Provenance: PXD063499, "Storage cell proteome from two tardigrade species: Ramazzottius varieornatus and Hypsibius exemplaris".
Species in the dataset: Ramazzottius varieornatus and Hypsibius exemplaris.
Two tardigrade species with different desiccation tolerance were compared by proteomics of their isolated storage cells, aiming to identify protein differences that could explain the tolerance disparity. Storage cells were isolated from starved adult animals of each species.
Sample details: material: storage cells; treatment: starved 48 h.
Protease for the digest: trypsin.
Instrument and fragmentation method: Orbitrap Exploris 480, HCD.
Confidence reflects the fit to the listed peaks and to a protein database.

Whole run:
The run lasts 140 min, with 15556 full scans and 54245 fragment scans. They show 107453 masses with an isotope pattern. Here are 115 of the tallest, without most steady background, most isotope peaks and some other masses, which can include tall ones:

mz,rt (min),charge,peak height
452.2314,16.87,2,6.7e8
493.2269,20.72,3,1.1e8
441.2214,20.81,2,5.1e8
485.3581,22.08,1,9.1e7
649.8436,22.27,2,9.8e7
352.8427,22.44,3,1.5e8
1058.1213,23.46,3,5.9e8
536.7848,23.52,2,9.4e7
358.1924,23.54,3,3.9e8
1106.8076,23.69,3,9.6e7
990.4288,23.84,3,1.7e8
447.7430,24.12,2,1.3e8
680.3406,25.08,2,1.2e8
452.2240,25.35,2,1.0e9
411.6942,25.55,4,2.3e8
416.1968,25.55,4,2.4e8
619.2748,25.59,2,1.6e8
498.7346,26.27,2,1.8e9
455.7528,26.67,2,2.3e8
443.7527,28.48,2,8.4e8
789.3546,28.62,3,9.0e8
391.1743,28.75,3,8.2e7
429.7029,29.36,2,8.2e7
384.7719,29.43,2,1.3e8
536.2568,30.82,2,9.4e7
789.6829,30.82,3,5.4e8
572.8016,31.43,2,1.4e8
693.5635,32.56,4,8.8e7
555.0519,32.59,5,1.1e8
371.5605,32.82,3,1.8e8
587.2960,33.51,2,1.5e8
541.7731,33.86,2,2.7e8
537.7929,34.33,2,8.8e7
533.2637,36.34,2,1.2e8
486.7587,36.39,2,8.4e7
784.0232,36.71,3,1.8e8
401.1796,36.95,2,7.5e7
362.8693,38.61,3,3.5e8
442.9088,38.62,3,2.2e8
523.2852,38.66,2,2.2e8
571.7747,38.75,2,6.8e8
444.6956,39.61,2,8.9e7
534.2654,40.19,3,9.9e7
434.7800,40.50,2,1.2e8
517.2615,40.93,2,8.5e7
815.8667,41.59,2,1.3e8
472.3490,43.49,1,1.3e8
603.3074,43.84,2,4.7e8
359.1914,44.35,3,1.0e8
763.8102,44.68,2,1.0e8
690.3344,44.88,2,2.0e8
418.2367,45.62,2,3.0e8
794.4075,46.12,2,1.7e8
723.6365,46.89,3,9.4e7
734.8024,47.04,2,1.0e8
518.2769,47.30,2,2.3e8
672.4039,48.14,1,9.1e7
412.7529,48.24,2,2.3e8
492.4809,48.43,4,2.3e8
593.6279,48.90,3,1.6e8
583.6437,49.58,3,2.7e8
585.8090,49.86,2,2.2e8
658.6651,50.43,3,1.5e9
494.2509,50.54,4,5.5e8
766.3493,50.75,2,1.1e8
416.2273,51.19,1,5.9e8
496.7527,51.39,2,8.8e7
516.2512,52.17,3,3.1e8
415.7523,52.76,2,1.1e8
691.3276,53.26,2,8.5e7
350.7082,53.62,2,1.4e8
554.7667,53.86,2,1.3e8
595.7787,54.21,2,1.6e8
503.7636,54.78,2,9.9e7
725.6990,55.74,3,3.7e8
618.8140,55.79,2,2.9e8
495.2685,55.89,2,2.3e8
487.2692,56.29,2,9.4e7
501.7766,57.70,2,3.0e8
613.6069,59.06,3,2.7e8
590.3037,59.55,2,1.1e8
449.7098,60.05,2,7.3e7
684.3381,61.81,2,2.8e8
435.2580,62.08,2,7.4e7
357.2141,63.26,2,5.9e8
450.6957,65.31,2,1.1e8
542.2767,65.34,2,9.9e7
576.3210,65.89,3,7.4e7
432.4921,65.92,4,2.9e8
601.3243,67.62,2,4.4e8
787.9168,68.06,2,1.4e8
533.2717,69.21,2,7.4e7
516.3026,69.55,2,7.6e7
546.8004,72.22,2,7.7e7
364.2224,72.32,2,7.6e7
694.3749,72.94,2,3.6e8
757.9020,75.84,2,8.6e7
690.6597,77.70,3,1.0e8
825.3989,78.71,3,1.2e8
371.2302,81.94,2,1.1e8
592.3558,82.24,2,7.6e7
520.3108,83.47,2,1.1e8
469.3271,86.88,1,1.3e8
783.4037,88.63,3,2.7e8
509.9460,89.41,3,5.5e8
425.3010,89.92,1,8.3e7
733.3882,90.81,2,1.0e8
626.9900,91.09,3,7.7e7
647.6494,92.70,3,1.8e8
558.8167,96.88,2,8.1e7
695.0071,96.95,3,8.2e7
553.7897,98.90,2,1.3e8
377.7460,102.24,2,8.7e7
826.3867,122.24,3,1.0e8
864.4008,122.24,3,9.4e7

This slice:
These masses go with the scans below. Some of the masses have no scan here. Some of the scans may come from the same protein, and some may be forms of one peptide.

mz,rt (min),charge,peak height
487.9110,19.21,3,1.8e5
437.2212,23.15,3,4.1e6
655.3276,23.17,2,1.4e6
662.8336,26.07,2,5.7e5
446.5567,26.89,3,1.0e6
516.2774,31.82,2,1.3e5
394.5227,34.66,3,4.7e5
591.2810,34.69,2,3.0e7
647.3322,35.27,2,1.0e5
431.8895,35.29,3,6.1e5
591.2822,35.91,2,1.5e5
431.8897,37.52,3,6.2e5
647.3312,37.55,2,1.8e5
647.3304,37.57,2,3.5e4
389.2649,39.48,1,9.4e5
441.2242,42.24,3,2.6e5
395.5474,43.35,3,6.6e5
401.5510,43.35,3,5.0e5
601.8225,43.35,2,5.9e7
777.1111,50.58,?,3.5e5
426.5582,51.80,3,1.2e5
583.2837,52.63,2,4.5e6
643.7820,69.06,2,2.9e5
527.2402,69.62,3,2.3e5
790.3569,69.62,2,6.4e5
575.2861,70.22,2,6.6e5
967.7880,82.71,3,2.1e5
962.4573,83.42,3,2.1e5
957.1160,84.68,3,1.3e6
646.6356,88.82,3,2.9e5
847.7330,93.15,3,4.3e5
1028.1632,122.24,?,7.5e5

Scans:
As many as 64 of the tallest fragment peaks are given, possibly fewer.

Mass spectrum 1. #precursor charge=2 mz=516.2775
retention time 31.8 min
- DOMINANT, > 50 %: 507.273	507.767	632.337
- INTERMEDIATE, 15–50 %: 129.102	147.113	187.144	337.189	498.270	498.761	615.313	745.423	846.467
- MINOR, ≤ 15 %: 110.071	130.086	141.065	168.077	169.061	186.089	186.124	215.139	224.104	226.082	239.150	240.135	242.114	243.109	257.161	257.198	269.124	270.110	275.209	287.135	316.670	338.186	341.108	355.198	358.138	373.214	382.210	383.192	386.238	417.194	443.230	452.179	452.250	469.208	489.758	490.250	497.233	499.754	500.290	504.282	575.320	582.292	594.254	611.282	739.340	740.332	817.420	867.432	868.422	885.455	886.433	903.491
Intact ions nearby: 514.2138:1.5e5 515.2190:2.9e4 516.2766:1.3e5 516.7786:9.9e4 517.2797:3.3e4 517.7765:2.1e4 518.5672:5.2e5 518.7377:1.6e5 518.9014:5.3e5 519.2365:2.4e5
Match: QGTIDNQKK
Estimated probability: 99%
Alternatives: -
Matched peaks:
147.113: y1
275.209: y2
632.337: y5
316.670: y5²⁺
745.423: y6
373.214: y6²⁺
846.467: y7
903.491: y8
452.250: y8²⁺
186.089: b2
287.135: b3
885.455: b8
443.230: b8²⁺
129.102: y1-H2O
130.086: y1-NH3
257.198: y2-H2O
386.238: y3-NH3
500.290: y4-NH3
615.313: y5-NH3
168.077: b2-H2O
169.061: b2-NH3
269.124: b3-H2O
270.110: b3-NH3
382.210: b4-H2O
383.192: b4-NH3
497.233: b5-H2O
611.282: b6-H2O
739.340: b7-H2O
740.332: b7-NH3
867.432: b8-H2O
868.422: b8-NH3
507.273: precursor-H2O²⁺
507.767: precursor-NH3²⁺
187.144: TI-CO internal
215.139: TI internal
243.109: NQ internal
257.161: QK internal
358.138: DNQ internal

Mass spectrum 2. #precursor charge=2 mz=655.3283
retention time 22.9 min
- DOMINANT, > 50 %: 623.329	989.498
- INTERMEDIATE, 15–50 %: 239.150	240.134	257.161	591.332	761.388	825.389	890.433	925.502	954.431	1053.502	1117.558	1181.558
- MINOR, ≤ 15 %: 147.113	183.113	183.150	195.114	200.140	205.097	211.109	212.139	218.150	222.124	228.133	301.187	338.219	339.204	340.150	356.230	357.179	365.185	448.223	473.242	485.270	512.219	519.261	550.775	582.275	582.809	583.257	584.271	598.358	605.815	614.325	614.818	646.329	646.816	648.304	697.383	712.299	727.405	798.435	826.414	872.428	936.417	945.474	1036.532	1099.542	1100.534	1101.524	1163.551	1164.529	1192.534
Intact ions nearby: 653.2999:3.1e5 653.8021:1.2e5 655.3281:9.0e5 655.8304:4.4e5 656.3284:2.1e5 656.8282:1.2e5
Match: KQVELEAM(ox)M(ox)AK
Estimated probability: 99%
Alternatives: -
Matched peaks:
147.113: y1
218.150: y2
365.185: y3
512.219: y4
583.257: y5
712.299: y6
825.389: y7
954.431: y8
1053.502: y9
1181.558: y10
257.161: b2
356.230: b3
485.270: b4
598.358: b5
727.405: b6
798.435: b7
945.474: b8
473.242: b8²⁺
1163.551: b10
582.275: b10²⁺
200.140: y2-H2O
301.187: y3-CH4SO
448.223: y4-CH4SO
519.261: y5-CH4SO
648.304: y6-CH4SO
761.388: y7-CH4SO
890.433: y8-CH4SO
936.417: y8-H2O
989.498: y9-CH4SO
1117.558: y10-CH4SO
1164.529: y10-NH3
239.150: b2-H2O
240.134: b2-NH3
338.219: b3-H2O
339.204: b3-NH3
1099.542: b10-CH4SO
623.329: precursor-CH4SO²⁺
646.329: precursor-H2O²⁺
646.816: precursor-NH3²⁺
228.133: QV internal
357.179: QVE internal

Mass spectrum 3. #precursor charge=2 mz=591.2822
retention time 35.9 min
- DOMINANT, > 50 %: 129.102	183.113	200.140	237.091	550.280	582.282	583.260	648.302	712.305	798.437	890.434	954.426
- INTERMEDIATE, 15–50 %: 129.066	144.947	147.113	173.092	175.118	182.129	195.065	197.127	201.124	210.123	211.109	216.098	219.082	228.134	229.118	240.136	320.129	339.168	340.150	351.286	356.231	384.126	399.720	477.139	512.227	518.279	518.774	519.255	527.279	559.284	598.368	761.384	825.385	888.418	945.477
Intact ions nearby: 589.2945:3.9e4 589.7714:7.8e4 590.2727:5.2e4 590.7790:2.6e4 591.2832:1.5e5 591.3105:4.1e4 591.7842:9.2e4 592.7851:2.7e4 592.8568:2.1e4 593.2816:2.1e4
Compared with scan 2, this peptide measures about 128.09 Da lighter. Shared peaks include that scan's y1, y4, y5, y6, y7 and y8. Shifted by that mass: scan 2's b3 to 228.134 (b2 here).
Match: QVELEAM(ox)M(ox)AK
Estimated probability: 99%
Alternatives: -
Matched peaks:
147.113: y1
512.227: y4
583.260: y5
712.305: y6
825.385: y7
954.426: y8
228.134: b2
129.102: y1-H2O
201.124: y2-NH3
648.302: y6-CH4SO
761.384: y7-CH4SO
890.434: y8-CH4SO
210.123: b2-H2O
211.109: b2-NH3
339.168: b3-H2O
340.150: b3-NH3
200.140: a2
559.284: precursor-CH4SO²⁺
582.282: precursor-H2O²⁺

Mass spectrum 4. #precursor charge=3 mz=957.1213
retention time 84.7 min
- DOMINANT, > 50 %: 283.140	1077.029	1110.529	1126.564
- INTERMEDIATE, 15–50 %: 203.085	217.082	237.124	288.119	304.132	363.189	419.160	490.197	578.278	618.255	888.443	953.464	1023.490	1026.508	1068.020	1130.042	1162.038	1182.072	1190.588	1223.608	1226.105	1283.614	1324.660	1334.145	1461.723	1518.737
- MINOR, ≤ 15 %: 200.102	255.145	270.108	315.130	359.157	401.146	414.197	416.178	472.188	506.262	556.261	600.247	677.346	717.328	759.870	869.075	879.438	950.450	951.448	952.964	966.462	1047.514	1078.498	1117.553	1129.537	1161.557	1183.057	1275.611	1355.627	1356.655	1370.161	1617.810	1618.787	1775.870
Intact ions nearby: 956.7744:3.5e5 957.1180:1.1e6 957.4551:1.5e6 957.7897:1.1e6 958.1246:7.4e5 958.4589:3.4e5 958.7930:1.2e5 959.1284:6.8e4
Match: MATDAQVTFESAVGHTISGSTTVSQSEK
Estimated probability: 99%
Alternatives: -
Matched peaks:
363.189: y3
578.278: y5
677.346: y6
879.438: y8
966.462: y9
1023.490: y10
1110.529: y11
1223.608: y12
1324.660: y13
1461.723: y14
1518.737: y15
759.870: y15²⁺
1617.810: y16
1775.870: y18
888.443: y18²⁺
952.964: y19²⁺
1026.508: y20²⁺
1077.029: y21²⁺
1126.564: y22²⁺
1190.588: y23²⁺
1226.105: y24²⁺
1283.614: y25²⁺
1334.145: y26²⁺
203.085: b2
304.132: b3
419.160: b4
490.197: b5
618.255: b6
717.328: b7
237.124: y4-H2O²⁺
1068.020: y21-H2O²⁺
1117.553: y22-H2O²⁺
1182.072: y23-NH3²⁺
401.146: b4-H2O
472.188: b5-H2O
600.247: b6-H2O
951.448: precursor-NH3³⁺
200.102: AQ internal
217.082: TD internal
270.108: ATD-H2O internal
288.119: ATD internal
315.130: DAQ internal
359.157: ATDA internal
414.197: DAQV internal
416.178: TDAQ internal
953.464: y19²⁺ M+1

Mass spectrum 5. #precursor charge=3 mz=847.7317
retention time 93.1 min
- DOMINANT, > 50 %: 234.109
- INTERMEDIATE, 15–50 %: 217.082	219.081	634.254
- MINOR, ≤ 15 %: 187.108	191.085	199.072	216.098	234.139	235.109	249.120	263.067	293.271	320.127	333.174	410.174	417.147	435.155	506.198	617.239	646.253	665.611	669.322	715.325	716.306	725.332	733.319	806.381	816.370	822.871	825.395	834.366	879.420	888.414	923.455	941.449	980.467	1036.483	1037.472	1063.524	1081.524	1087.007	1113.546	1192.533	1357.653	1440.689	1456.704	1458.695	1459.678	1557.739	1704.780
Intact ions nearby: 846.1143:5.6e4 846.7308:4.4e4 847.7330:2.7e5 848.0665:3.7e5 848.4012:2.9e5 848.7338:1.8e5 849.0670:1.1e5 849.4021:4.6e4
Match: M(ox)ATDAQVTFESAVGHTISGSTTVSQ
Estimated probability: 90%
Alternatives: -
Matched peaks:
234.109: y2
333.174: y3
219.081: b2
320.127: b3
435.155: b4
506.198: b5
634.254: b6
733.319: b7
834.366: b8
888.414: b17²⁺
216.098: y2-H2O
217.082: y2-NH3
417.147: b4-H2O
669.322: b7-CH4SO
816.370: b8-H2O
822.871: b16-H2O²⁺
879.420: b17-H2O²⁺
191.085: a2
187.108: VS internal

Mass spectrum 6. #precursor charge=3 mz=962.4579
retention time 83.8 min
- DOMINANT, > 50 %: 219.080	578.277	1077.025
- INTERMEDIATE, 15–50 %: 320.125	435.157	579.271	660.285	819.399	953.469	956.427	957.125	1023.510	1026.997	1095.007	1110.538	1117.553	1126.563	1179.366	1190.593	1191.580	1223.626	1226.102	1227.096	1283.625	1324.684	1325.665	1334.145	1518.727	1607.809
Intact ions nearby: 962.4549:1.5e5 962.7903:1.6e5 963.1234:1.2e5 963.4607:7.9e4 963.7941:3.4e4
Compared with scan 4, the neutral mass is about 16.01 Da heavier. Recurring here: scan 4's y13, y15, y21²⁺, y22²⁺, y23²⁺, y24²⁺, y25²⁺ and y26²⁺.
Match: M(ox)ATDAQVTFESAVGHTISGSTTVSQSEK
Estimated probability: 90%
Alternatives: -
Matched peaks:
578.277: y5
1023.510: y10
1110.538: y11
1223.626: y12
1324.684: y13
1518.727: y15
1077.025: y21²⁺
1126.563: y22²⁺
1190.593: y23²⁺
1226.102: y24²⁺
1283.625: y25²⁺
1334.145: y26²⁺
219.080: b2
320.125: b3
435.157: b4
1117.553: y22-H2O²⁺

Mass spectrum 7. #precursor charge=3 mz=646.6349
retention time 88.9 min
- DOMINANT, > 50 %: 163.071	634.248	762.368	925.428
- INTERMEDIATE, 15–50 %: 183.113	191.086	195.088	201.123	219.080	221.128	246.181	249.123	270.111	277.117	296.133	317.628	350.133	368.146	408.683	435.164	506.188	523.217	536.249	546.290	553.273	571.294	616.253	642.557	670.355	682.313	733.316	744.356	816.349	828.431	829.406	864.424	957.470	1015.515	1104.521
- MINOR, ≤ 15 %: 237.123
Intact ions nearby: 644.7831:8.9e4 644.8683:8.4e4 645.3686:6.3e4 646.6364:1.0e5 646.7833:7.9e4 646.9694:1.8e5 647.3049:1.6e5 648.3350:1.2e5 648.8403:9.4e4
Against scan 5, the neutral mass is about 603.29 Da lighter. Recurring here: scan 5's b2, b5, b6 and b7.
Match: M(ox)ATDAQVTFESAVGHTISG
Estimated probability: 99%
Alternatives: -
Matched peaks:
163.071: y2
571.294: y6
670.355: y7
828.431: y9
957.470: y10
1104.521: y11
219.080: b2
506.188: b5
634.248: b6
733.316: b7
553.273: y6-H2O
816.349: b8-H2O
191.086: a2
296.133: GHT internal

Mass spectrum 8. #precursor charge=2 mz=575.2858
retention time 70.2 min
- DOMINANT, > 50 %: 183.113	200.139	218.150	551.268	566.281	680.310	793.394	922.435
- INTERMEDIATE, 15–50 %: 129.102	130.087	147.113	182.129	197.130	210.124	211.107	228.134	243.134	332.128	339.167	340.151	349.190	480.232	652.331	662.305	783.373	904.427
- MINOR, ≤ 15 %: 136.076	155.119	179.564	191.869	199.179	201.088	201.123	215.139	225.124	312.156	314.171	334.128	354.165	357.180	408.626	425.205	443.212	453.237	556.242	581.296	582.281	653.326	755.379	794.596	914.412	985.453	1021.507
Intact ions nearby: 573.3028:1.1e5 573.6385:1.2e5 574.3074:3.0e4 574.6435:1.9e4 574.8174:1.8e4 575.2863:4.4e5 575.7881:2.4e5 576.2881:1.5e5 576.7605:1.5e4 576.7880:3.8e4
Against scan 3, the neutral mass is about 31.99 Da lighter. Shared peaks include that scan's b2 and y1. Shifted by that mass: that scan's y4 to 480.232, y5 to 551.268, y6 to 680.310, y7 to 793.394, y8 to 922.435.
Match: QVELEAMMAK
Estimated probability: 99%
Alternatives: -
Matched peaks:
147.113: y1
218.150: y2
349.190: y3
480.232: y4
551.268: y5
680.310: y6
793.394: y7
922.435: y8
1021.507: y9
228.134: b2
357.180: b3
129.102: y1-H2O
130.087: y1-NH3
201.123: y2-NH3
662.305: y6-H2O
904.427: y8-H2O
210.124: b2-H2O
211.107: b2-NH3
339.167: b3-H2O
340.151: b3-NH3
453.237: b4-NH3
581.296: b5-H2O
582.281: b5-NH3
652.331: b6-H2O
783.373: b7-H2O
914.412: b8-H2O
985.453: b9-H2O
200.139: a2
566.281: precursor-H2O²⁺
201.088: EA internal
215.139: EL-CO internal
225.124: EL-H2O internal
243.134: EL internal
314.171: LEA internal
332.128: EAM internal
334.128: AMM internal
443.212: ELEA internal

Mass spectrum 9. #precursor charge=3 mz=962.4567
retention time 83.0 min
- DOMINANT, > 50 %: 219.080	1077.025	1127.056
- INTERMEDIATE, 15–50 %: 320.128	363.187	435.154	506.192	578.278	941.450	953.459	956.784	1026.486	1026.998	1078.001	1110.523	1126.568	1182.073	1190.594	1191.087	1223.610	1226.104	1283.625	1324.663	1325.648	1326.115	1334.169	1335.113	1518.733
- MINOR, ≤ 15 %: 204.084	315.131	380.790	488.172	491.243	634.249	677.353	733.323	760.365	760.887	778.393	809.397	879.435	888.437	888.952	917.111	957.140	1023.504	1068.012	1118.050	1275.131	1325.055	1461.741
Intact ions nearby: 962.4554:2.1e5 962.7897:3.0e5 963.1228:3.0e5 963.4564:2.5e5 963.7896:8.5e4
Same precursor as scan 6. Shared peaks include that scan's y12, y13, y15, y21²⁺, y22²⁺, y23²⁺, y24²⁺ and y25²⁺.
Match: M(ox)ATDAQVTFESAVGHTISGSTTVSQSEK
Estimated probability: 99%
Alternatives: -
Matched peaks:
363.187: y3
491.243: y4
578.278: y5
677.353: y6
778.393: y7
879.435: y8
1023.504: y10
1110.523: y11
1223.610: y12
1324.663: y13
1461.741: y14
1518.733: y15
809.397: y16²⁺
888.437: y18²⁺
1026.486: y20²⁺
1077.025: y21²⁺
1126.568: y22²⁺
1190.594: y23²⁺
1226.104: y24²⁺
1283.625: y25²⁺
219.080: b2
320.128: b3
435.154: b4
506.192: b5
634.249: b6
733.323: b7
1068.012: y21-H2O²⁺
1118.050: y22-NH3²⁺
1182.073: y23-NH3²⁺
1325.648: y26-NH3²⁺
488.172: b5-H2O
956.784: precursor-NH3³⁺
315.131: DAQ internal
1191.087: y23²⁺ M+1

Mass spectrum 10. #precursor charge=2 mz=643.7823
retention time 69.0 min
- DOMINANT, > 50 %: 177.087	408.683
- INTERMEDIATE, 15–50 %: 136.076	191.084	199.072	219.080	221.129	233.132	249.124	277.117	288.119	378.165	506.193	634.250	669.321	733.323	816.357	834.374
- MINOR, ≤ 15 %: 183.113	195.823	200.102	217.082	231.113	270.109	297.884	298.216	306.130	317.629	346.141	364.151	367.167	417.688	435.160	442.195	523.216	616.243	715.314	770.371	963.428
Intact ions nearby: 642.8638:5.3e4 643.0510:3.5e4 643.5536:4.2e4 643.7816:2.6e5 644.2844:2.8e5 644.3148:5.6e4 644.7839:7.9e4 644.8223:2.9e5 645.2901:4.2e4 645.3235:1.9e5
Relative to scan 7, this peptide measures about 651.33 Da lighter. Recurring here: that scan's b2, b5, b6 and b7. Shifted by that mass: scan 7's y10 to 306.130 (y3 here).
Match: M(ox)ATDAQVTFESA
Estimated probability: 99%
Alternatives: -
Matched peaks:
177.087: y2
306.130: y3
219.080: b2
435.160: b4
506.193: b5
634.250: b6
733.323: b7
834.374: b8
288.119: y3-H2O
442.195: b5-CH4SO
616.243: b6-H2O
669.321: b7-CH4SO
715.314: b7-H2O
770.371: b8-CH4SO
816.357: b8-H2O
963.428: b9-H2O
191.084: a2
199.072: TD-H2O internal
200.102: AQ internal
217.082: TD internal
221.129: TF-CO internal
231.113: TF-H2O internal
249.124: TF internal
277.117: FE internal
346.141: FES-H2O internal
364.151: FES internal
378.165: TFE internal

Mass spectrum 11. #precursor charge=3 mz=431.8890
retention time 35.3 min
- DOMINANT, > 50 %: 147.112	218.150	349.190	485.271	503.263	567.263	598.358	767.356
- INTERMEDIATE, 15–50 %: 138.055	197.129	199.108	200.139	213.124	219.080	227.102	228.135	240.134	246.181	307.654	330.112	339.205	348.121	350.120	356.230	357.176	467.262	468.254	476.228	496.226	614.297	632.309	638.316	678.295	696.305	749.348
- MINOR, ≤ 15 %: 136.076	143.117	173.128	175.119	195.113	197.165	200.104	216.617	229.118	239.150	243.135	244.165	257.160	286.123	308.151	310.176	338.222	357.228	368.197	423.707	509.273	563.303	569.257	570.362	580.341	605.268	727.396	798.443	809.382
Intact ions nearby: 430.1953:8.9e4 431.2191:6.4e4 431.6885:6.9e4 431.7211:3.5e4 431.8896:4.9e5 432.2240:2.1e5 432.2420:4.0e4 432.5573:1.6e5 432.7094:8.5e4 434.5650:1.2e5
Compared with scan 2, the neutral mass is about 16.00 Da lighter. The peaks in common include that scan's b2, b3, b4, b5, b6, b7, y1 and y2. Shifted by that mass: scan 2's y3 to 349.190, y4 to 496.226, y5 to 567.263, y6 to 696.305, y7 to 809.382.
Match: KQVELEAM(ox)MAK
Estimated probability: 95%
Alternatives: -
Matched peaks:
147.112: y1
218.150: y2
349.190: y3
496.226: y4
567.263: y5
696.305: y6
809.382: y7
257.160: b2
356.230: b3
485.271: b4
243.135: b4²⁺
598.358: b5
727.396: b6
798.443: b7
200.139: y2-H2O
503.263: y5-CH4SO
632.309: y6-CH4SO
678.295: y6-H2O
239.150: b2-H2O
240.134: b2-NH3
338.222: b3-H2O
339.205: b3-NH3
467.262: b4-H2O
580.341: b5-H2O
570.362: a5
219.080: AM(ox) internal
228.135: QV internal
229.118: VE internal
330.112: EAM(ox)-H2O internal
348.121: EAM(ox) internal
350.120: AM(ox)M internal
357.176: QVE internal

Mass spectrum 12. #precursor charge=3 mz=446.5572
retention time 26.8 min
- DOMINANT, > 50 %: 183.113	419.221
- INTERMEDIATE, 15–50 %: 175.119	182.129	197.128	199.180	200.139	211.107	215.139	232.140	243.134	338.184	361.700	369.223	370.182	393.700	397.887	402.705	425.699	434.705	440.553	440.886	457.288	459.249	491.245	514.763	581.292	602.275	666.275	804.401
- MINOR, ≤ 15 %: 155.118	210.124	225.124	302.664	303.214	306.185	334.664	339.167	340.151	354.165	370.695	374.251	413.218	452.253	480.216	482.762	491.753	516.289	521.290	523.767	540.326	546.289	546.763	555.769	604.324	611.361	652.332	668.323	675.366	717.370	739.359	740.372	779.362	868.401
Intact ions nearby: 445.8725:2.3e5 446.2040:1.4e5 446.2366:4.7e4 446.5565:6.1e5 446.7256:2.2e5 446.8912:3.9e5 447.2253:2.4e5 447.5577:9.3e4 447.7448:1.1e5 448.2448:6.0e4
Relative to scan 3, this peptide measures about 156.10 Da heavier. Shifted by that mass: that scan's y1 to 303.214 (y2 here), y4 to 668.323 (y5 here), y5 to 739.359 (y6 here), y6 to 868.401 (y7 here).
Match: QVELEAM(ox)M(ox)AKR
Estimated probability: 99%
Alternatives: -
Matched peaks:
175.119: y1
303.214: y2
374.251: y3
521.290: y4
668.323: y5
334.664: y5²⁺
739.359: y6
370.182: y6²⁺
868.401: y7
434.705: y7²⁺
491.245: y8²⁺
555.769: y9²⁺
457.288: y4-CH4SO
604.324: y5-CH4SO
302.664: y5-CH4SO²⁺
338.184: y6-CH4SO²⁺
804.401: y7-CH4SO
402.705: y7-CH4SO²⁺
425.699: y7-H2O²⁺
459.249: y8-CH4SO²⁺
523.767: y9-CH4SO²⁺
546.763: y9-H2O²⁺
210.124: b2-H2O
211.107: b2-NH3
339.167: b3-H2O
340.151: b3-NH3
452.253: b4-H2O
581.292: b5-H2O
652.332: b6-H2O
200.139: a2
440.553: precursor-H2O³⁺
440.886: precursor-NH3³⁺

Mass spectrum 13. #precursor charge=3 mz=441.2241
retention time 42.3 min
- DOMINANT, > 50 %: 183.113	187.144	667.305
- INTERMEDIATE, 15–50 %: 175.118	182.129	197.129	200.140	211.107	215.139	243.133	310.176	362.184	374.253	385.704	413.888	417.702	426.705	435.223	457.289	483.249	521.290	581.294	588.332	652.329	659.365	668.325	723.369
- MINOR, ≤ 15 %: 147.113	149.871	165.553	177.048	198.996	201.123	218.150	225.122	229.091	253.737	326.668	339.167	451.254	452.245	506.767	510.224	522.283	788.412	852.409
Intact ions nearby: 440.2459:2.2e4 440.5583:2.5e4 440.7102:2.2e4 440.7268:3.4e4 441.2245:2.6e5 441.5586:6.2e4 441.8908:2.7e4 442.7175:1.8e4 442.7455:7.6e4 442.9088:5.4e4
Relative to scan 12, this peptide measures about 16.00 Da lighter. The peaks in common include scan 12's y1, y3 and y4. Moved by the same mass, divided by the ion's charge: that scan's y5 to 652.329, y5²⁺ to 326.668, y6 to 723.369, y6²⁺ to 362.184, y7 to 852.409.
Match: QVELEAMM(ox)AKR
Estimated probability: 95%
Alternatives: -
Matched peaks:
175.118: y1
374.253: y3
521.290: y4
652.329: y5
326.668: y5²⁺
723.369: y6
362.184: y6²⁺
852.409: y7
426.705: y7²⁺
483.249: y8²⁺
457.289: y4-CH4SO
588.332: y5-CH4SO
659.365: y6-CH4SO
788.412: y7-CH4SO
417.702: y7-H2O²⁺
451.254: y8-CH4SO²⁺
211.107: b2-NH3
339.167: b3-H2O
452.245: b4-H2O
581.294: b5-H2O
200.140: a2
435.223: precursor-H2O³⁺

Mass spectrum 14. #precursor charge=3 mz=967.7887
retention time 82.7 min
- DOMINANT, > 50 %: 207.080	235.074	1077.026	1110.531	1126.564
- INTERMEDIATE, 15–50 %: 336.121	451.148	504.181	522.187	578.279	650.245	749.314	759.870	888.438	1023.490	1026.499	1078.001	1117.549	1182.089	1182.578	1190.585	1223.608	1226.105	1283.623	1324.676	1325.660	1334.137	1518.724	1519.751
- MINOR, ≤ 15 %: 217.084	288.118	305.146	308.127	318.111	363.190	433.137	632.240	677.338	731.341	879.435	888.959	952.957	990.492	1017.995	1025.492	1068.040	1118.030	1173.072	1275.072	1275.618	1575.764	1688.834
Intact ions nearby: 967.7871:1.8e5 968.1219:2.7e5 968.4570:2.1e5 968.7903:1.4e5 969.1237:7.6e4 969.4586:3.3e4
Relative to scan 4, this peptide measures about 32.00 Da heavier. Recurring here: that scan's y19²⁺, y20²⁺, y21²⁺, y22²⁺, y23²⁺, y24²⁺, y25²⁺ and y26²⁺. Shifted by that mass: scan 4's b5 to 522.187, b6 to 650.245, b7 to 749.314.
Match: M(diox)ATDAQVTFESAVGHTISGSTTVSQSEK
Estimated probability: 90%
Alternatives: -
Matched peaks:
363.190: y3
578.279: y5
677.338: y6
879.435: y8
1023.490: y10
1110.531: y11
1223.608: y12
1324.676: y13
1518.724: y15
759.870: y15²⁺
1688.834: y17
888.438: y18²⁺
952.957: y19²⁺
1026.499: y20²⁺
1077.026: y21²⁺
1126.564: y22²⁺
1190.585: y23²⁺
1226.105: y24²⁺
1283.623: y25²⁺
1334.137: y26²⁺
235.074: b2
336.121: b3
451.148: b4
522.187: b5
650.245: b6
749.314: b7
1017.995: y20-NH3²⁺
1117.549: y22-H2O²⁺
1118.030: y22-NH3²⁺
1182.089: y23-NH3²⁺
318.111: b3-H2O
433.137: b4-H2O
504.181: b5-H2O
632.240: b6-H2O
207.080: a2
308.127: a3
217.084: TD internal
288.118: ATD internal

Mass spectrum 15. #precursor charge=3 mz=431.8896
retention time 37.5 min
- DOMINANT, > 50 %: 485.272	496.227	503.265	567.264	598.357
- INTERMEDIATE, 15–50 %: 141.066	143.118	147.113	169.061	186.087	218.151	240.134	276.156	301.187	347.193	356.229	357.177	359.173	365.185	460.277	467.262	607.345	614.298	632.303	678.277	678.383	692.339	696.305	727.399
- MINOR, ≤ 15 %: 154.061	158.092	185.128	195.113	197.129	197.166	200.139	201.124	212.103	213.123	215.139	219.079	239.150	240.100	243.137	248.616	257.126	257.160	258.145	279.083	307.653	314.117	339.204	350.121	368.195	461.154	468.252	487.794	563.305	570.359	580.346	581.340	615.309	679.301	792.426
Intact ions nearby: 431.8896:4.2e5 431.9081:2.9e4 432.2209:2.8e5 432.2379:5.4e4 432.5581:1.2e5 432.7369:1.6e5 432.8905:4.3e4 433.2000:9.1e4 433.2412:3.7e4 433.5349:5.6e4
The same precursor as scan 11, but 2 min later. A modification may sit on another residue here, which would move the fragments between the two sites. The peaks in common include that scan's b4²⁺, b5, b6, y1, y2, y4, y5 and y6.
Match: KQVELEAMM(ox)AK
Estimated probability: 98%
Alternatives: -
Matched peaks:
147.113: y1
218.151: y2
365.185: y3
496.227: y4
248.616: y4²⁺
567.264: y5
696.305: y6
257.160: b2
356.229: b3
485.272: b4
243.137: b4²⁺
598.357: b5
727.399: b6
200.139: y2-H2O
201.124: y2-NH3
301.187: y3-CH4SO
240.100: y4-NH3²⁺
503.265: y5-CH4SO
632.303: y6-CH4SO
239.150: b2-H2O
240.134: b2-NH3
339.204: b3-NH3
467.262: b4-H2O
580.346: b5-H2O
570.359: a5
219.079: M(ox)A internal
279.083: MM(ox) internal
350.121: AMM(ox) internal
357.177: QVE internal

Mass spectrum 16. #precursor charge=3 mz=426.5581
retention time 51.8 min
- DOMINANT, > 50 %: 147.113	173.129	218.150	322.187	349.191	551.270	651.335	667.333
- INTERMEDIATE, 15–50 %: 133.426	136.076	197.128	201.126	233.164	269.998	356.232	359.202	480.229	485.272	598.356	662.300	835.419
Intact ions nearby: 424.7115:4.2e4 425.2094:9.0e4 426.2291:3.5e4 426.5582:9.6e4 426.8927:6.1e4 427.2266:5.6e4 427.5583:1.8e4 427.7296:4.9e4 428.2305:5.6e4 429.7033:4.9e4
Against scan 11, this peptide measures about 15.99 Da lighter. Recurring here: that scan's b3, b4, b5, y1, y2 and y3. Shifted by that mass: scan 11's y4 to 480.229, y5 to 551.270.
Match: KQVELEAMMAK
Estimated probability: 99%
Alternatives: -
Matched peaks:
147.113: y1
218.150: y2
349.191: y3
480.229: y4
551.270: y5
356.232: b3
485.272: b4
598.356: b5
201.126: y2-NH3
662.300: y6-H2O

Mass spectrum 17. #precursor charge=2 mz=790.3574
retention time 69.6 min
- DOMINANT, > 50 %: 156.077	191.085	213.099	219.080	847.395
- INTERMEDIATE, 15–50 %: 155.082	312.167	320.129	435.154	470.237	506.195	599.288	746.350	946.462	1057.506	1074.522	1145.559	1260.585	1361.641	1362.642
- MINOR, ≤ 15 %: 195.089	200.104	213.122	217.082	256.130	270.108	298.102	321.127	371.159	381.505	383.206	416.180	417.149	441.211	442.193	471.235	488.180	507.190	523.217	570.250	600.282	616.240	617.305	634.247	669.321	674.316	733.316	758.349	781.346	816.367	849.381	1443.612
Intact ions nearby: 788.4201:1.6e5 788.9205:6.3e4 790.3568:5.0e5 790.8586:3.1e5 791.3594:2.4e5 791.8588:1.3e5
Compared with scan 10, the neutral mass is about 293.15 Da heavier. Shared peaks include that scan's b2, b4, b5, b6 and b7. Shifted by that mass: that scan's y2 to 470.237 (y5 here), y3 to 599.288 (y6 here).
Match: M(ox)ATDAQVTFESAVGH
Estimated probability: 99%
Alternatives: -
Matched peaks:
156.077: y1
213.099: y2
312.167: y3
383.206: y4
470.237: y5
599.288: y6
746.350: y7
847.395: y8
946.462: y9
1074.522: y10
1145.559: y11
1260.585: y12
1361.641: y13
219.080: b2
320.129: b3
435.154: b4
506.195: b5
634.247: b6
733.316: b7
195.089: y2-H2O
1057.506: y10-NH3
155.082: b2-CH4SO
256.130: b3-CH4SO
371.159: b4-CH4SO
417.149: b4-H2O
442.193: b5-CH4SO
488.180: b5-H2O
570.250: b6-CH4SO
616.240: b6-H2O
669.321: b7-CH4SO
816.367: b8-H2O
191.085: a2
781.346: precursor-H2O²⁺
200.104: AQ internal
217.082: TD internal
416.180: TDAQ internal
1362.642: y13 M+1

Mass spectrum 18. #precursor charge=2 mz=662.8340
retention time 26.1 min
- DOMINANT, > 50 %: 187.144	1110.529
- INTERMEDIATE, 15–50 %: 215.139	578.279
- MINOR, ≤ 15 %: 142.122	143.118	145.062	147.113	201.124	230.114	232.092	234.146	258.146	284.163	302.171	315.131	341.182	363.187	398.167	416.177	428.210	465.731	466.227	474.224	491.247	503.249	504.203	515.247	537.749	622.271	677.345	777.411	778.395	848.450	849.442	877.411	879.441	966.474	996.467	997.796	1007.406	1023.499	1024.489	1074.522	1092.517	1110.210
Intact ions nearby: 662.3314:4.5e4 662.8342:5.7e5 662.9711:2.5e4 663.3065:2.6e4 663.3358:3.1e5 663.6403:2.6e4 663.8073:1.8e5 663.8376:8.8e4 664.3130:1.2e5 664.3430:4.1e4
Compared with scan 4, this peptide measures about 1544.69 Da lighter. Recurring here: scan 4's y3, y5, y6, y8, y9, y10 and y11.
Match: TISGSTTVSQSEK
Estimated probability: 99%
Alternatives: -
Matched peaks:
147.113: y1
363.187: y3
491.247: y4
578.279: y5
677.345: y6
778.395: y7
879.441: y8
966.474: y9
1023.499: y10
1110.529: y11
215.139: b2
302.171: b3
258.146: y2-H2O
474.224: y4-NH3
503.249: y10-H2O²⁺
1092.517: y11-H2O
284.163: b3-H2O
341.182: b4-H2O
428.210: b5-H2O
187.144: a2
145.062: SG internal
201.124: IS internal
232.092: SGS internal

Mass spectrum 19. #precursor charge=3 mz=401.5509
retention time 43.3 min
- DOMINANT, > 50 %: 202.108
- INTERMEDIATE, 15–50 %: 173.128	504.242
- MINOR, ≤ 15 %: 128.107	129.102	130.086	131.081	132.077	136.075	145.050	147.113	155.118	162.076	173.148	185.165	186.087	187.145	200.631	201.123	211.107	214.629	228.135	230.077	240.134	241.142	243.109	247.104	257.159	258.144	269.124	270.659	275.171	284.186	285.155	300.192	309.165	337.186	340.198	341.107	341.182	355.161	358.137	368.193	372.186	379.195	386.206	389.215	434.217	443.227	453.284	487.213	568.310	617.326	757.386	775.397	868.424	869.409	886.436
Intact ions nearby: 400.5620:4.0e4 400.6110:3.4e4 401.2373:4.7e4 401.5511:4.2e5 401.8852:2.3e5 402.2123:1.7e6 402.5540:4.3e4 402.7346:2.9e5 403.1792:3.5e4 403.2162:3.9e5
Match: SLVQGTIDNQK
Estimated probability: 99%
Alternatives: -
Matched peaks:
147.113: y1
275.171: y2
389.215: y3
504.242: y4
617.326: y5
309.165: y5²⁺
775.397: y7
201.123: b2
300.192: b3
129.102: y1-H2O
130.086: y1-NH3
257.159: y2-H2O
258.144: y2-NH3
372.186: y3-NH3
487.213: y4-NH3
757.386: y7-H2O
379.195: y7-H2O²⁺
443.227: y8-H2O²⁺
568.310: b6-H2O
173.128: a2
186.087: QG internal
228.135: VQ internal
230.077: DN internal
243.109: NQ internal
285.155: VQG internal
358.137: DNQ internal
386.206: VQGT internal

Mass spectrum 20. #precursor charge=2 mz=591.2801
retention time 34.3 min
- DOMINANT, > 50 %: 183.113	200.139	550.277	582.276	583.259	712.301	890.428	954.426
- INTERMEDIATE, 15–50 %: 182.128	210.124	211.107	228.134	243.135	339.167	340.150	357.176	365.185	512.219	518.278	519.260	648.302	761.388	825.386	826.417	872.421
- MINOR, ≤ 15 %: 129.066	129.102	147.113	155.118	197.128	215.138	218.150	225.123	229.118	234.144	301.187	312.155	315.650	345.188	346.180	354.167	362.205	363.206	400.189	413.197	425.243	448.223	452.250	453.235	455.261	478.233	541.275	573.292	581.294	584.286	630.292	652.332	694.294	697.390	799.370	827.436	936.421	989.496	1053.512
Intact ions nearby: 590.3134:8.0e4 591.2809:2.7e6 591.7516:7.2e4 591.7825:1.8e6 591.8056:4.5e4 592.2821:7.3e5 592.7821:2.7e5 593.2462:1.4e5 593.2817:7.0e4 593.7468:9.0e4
Same precursor as scan 3, but 2 min earlier. Shared peaks include scan 3's b2, y1, y4, y5, y6, y7 and y8.
Match: QVELEAM(ox)M(ox)AK
Estimated probability: 99%
Alternatives: -
Matched peaks:
147.113: y1
218.150: y2
365.185: y3
512.219: y4
583.259: y5
712.301: y6
825.386: y7
413.197: y7²⁺
954.426: y8
228.134: b2
357.176: b3
129.102: y1-H2O
301.187: y3-CH4SO
448.223: y4-CH4SO
519.260: y5-CH4SO
648.302: y6-CH4SO
694.294: y6-H2O
761.388: y7-CH4SO
890.428: y8-CH4SO
936.421: y8-H2O
989.496: y9-CH4SO
210.124: b2-H2O
211.107: b2-NH3
339.167: b3-H2O
340.150: b3-NH3
452.250: b4-H2O
453.235: b4-NH3
581.294: b5-H2O
652.332: b6-H2O
799.370: b7-H2O
200.139: a2
582.276: precursor-H2O²⁺
215.138: EL-CO internal
225.123: EL-H2O internal
229.118: VE internal
243.135: EL internal

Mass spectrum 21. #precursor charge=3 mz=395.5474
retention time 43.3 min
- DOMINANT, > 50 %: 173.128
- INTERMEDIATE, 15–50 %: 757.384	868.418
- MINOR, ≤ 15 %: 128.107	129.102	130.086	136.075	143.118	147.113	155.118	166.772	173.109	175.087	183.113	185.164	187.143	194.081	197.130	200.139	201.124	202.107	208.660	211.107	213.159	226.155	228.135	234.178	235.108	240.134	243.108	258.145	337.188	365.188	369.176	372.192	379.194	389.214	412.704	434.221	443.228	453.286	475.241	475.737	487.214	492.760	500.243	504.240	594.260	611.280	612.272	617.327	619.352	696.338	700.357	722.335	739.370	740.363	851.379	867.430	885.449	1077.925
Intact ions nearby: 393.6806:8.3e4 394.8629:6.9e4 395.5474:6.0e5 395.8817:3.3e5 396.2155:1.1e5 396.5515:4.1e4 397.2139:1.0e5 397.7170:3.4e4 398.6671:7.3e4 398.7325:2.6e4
Against scan 19, this peptide measures about 18.01 Da lighter. Recurring here: scan 19's b2, y1, y3, y4 and y5. Shifted by that mass: scan 19's y7 to 757.384.
Match: SLVQGT(-h2o)IDNQK
Estimated probability: 90%
Alternatives: -
Matched peaks:
147.113: y1
389.214: y3
504.240: y4
617.327: y5
700.357: y6
757.384: y7
379.194: y7²⁺
885.449: y8
443.228: y8²⁺
492.760: y9²⁺
201.124: b2
129.102: y1-H2O
130.086: y1-NH3
258.145: y2-NH3
372.192: y3-NH3
487.214: y4-NH3
739.370: y7-H2O
740.363: y7-NH3
867.430: y8-H2O
868.418: y8-NH3
434.221: y8-H2O²⁺
183.113: b2-H2O
173.128: a2
185.164: LV-CO internal
197.130: T(-h2o)I internal
200.139: VQ-CO internal
213.159: LV internal
228.135: VQ internal
243.108: NQ internal
369.176: GT(-h2o)ID internal

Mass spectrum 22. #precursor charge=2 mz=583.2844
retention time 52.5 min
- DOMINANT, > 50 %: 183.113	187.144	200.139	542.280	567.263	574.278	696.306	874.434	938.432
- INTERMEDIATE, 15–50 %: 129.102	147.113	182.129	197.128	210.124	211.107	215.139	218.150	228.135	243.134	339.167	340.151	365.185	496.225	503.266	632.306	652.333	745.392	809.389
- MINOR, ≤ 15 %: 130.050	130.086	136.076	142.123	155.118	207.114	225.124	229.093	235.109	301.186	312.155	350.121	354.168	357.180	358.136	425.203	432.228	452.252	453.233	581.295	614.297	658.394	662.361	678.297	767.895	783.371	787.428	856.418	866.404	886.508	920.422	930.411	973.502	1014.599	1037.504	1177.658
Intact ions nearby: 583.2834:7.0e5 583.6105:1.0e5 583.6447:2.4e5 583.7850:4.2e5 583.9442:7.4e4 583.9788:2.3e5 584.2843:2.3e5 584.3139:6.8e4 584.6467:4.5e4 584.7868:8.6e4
Relative to scan 20, the neutral mass is about 15.99 Da lighter. The peaks in common include that scan's b2, b3, y1, y2 and y3. Moved by the same mass: that scan's y4 to 496.225, y5 to 567.263, y6 to 696.306, y7 to 809.389, y8 to 938.432.
Match: QVELEAMM(ox)AK
Estimated probability: 99%
Alternatives: -
Matched peaks:
147.113: y1
218.150: y2
365.185: y3
496.225: y4
567.263: y5
696.306: y6
809.389: y7
938.432: y8
1037.504: y9
228.135: b2
357.180: b3
129.102: y1-H2O
130.086: y1-NH3
301.186: y3-CH4SO
432.228: y4-CH4SO
503.266: y5-CH4SO
632.306: y6-CH4SO
678.297: y6-H2O
745.392: y7-CH4SO
874.434: y8-CH4SO
920.422: y8-H2O
973.502: y9-CH4SO
210.124: b2-H2O
211.107: b2-NH3
339.167: b3-H2O
340.151: b3-NH3
452.252: b4-H2O
453.233: b4-NH3
581.295: b5-H2O
652.333: b6-H2O
783.371: b7-H2O
930.411: b8-H2O
200.139: a2
574.278: precursor-H2O²⁺
215.139: EL-CO internal
225.124: EL-H2O internal
243.134: EL internal
350.121: AMM(ox) internal

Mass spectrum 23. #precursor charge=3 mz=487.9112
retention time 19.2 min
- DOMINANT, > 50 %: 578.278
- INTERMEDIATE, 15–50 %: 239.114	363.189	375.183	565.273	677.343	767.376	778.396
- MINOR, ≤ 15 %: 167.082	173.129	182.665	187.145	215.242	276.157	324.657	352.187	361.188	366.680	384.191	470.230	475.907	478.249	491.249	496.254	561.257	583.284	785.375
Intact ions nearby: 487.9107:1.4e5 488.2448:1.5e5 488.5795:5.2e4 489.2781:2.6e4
Compared with scan 18, this peptide measures about 137.06 Da heavier. Shared peaks include that scan's y3, y4, y5, y6 and y7.
Match: HTISGSTTVSQSEK
Estimated probability: 99%
Alternatives: -
Matched peaks:
276.157: y2
363.189: y3
491.249: y4
578.278: y5
677.343: y6
778.396: y7
239.114: b2
496.254: b5
583.284: b6
785.375: b8
561.257: y5-NH3
478.249: b5-H2O
565.273: b6-H2O
767.376: b8-H2O
384.191: b8-H2O²⁺

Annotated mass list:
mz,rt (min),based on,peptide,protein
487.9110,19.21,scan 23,HTISGSTTVSQSEK,CAHS8 (A0A1D1UQN2)
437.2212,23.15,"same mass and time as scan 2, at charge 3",KQVELEAM(ox)M(ox)AK,CAHS8 (A0A1D1UQN2)
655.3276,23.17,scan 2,KQVELEAM(ox)M(ox)AK,CAHS8 (A0A1D1UQN2)
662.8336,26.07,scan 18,TISGSTTVSQSEK,CAHS8 (A0A1D1UQN2)
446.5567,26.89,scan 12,QVELEAM(ox)M(ox)AKR,CAHS8 (A0A1D1UQN2)
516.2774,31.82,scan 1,QGTIDNQKK,CAHS8 (A0A1D1UQN2)
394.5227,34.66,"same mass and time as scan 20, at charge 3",QVELEAM(ox)M(ox)AK,CAHS8 (A0A1D1UQN2)
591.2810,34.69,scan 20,QVELEAM(ox)M(ox)AK,CAHS8 (A0A1D1UQN2)
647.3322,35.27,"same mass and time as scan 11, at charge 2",KQVELEAM(ox)MAK,CAHS8 (A0A1D1UQN2)
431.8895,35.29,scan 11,KQVELEAM(ox)MAK,CAHS8 (A0A1D1UQN2)
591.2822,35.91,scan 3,QVELEAM(ox)M(ox)AK,CAHS8 (A0A1D1UQN2)
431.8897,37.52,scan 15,KQVELEAMM(ox)AK,CAHS8 (A0A1D1UQN2)
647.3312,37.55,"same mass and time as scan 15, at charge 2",KQVELEAMM(ox)AK,CAHS8 (A0A1D1UQN2)
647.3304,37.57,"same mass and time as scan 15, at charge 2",KQVELEAMM(ox)AK,CAHS8 (A0A1D1UQN2)
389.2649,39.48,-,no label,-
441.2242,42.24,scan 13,QVELEAMM(ox)AKR,CAHS8 (A0A1D1UQN2)
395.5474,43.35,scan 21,SLVQGT(-h2o)IDNQK,CAHS8 (A0A1D1UQN2)
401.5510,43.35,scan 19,SLVQGTIDNQK,CAHS8 (A0A1D1UQN2)
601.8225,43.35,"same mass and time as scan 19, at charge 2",SLVQGTIDNQK,CAHS8 (A0A1D1UQN2)
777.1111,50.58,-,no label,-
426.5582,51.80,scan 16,KQVELEAMMAK,CAHS8 (A0A1D1UQN2)
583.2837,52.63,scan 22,QVELEAMM(ox)AK,CAHS8 (A0A1D1UQN2)
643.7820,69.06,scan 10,M(ox)ATDAQVTFESA,CAHS8 (A0A1D1UQN2)
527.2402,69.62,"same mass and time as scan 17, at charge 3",M(ox)ATDAQVTFESAVGH,CAHS8 (A0A1D1UQN2)
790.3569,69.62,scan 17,M(ox)ATDAQVTFESAVGH,CAHS8 (A0A1D1UQN2)
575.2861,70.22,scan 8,QVELEAMMAK,CAHS8 (A0A1D1UQN2)
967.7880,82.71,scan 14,M(diox)ATDAQVTFESAVGHTISGSTTVSQSEK,CAHS8 (A0A1D1UQN2)
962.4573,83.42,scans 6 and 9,M(ox)ATDAQVTFESAVGHTISGSTTVSQSEK,CAHS8 (A0A1D1UQN2)
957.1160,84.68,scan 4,MATDAQVTFESAVGHTISGSTTVSQSEK,CAHS8 (A0A1D1UQN2)
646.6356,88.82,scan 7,M(ox)ATDAQVTFESAVGHTISG,CAHS8 (A0A1D1UQN2)
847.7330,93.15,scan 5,M(ox)ATDAQVTFESAVGHTISGSTTVSQ,CAHS8 (A0A1D1UQN2)
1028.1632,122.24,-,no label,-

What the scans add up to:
- Scans 1, 2, 3, 4, 5, 6, 7, 8, 9, 10, 11, 12, 13, 14, 15, 16, 17, 18, 19, 20, 21, 22 and 23: 12 peptides of CAHS8 (RvY_03957-1, A0A1D1UQN2). These scans cover residues 149-171 and 189-216 of its 222 residues.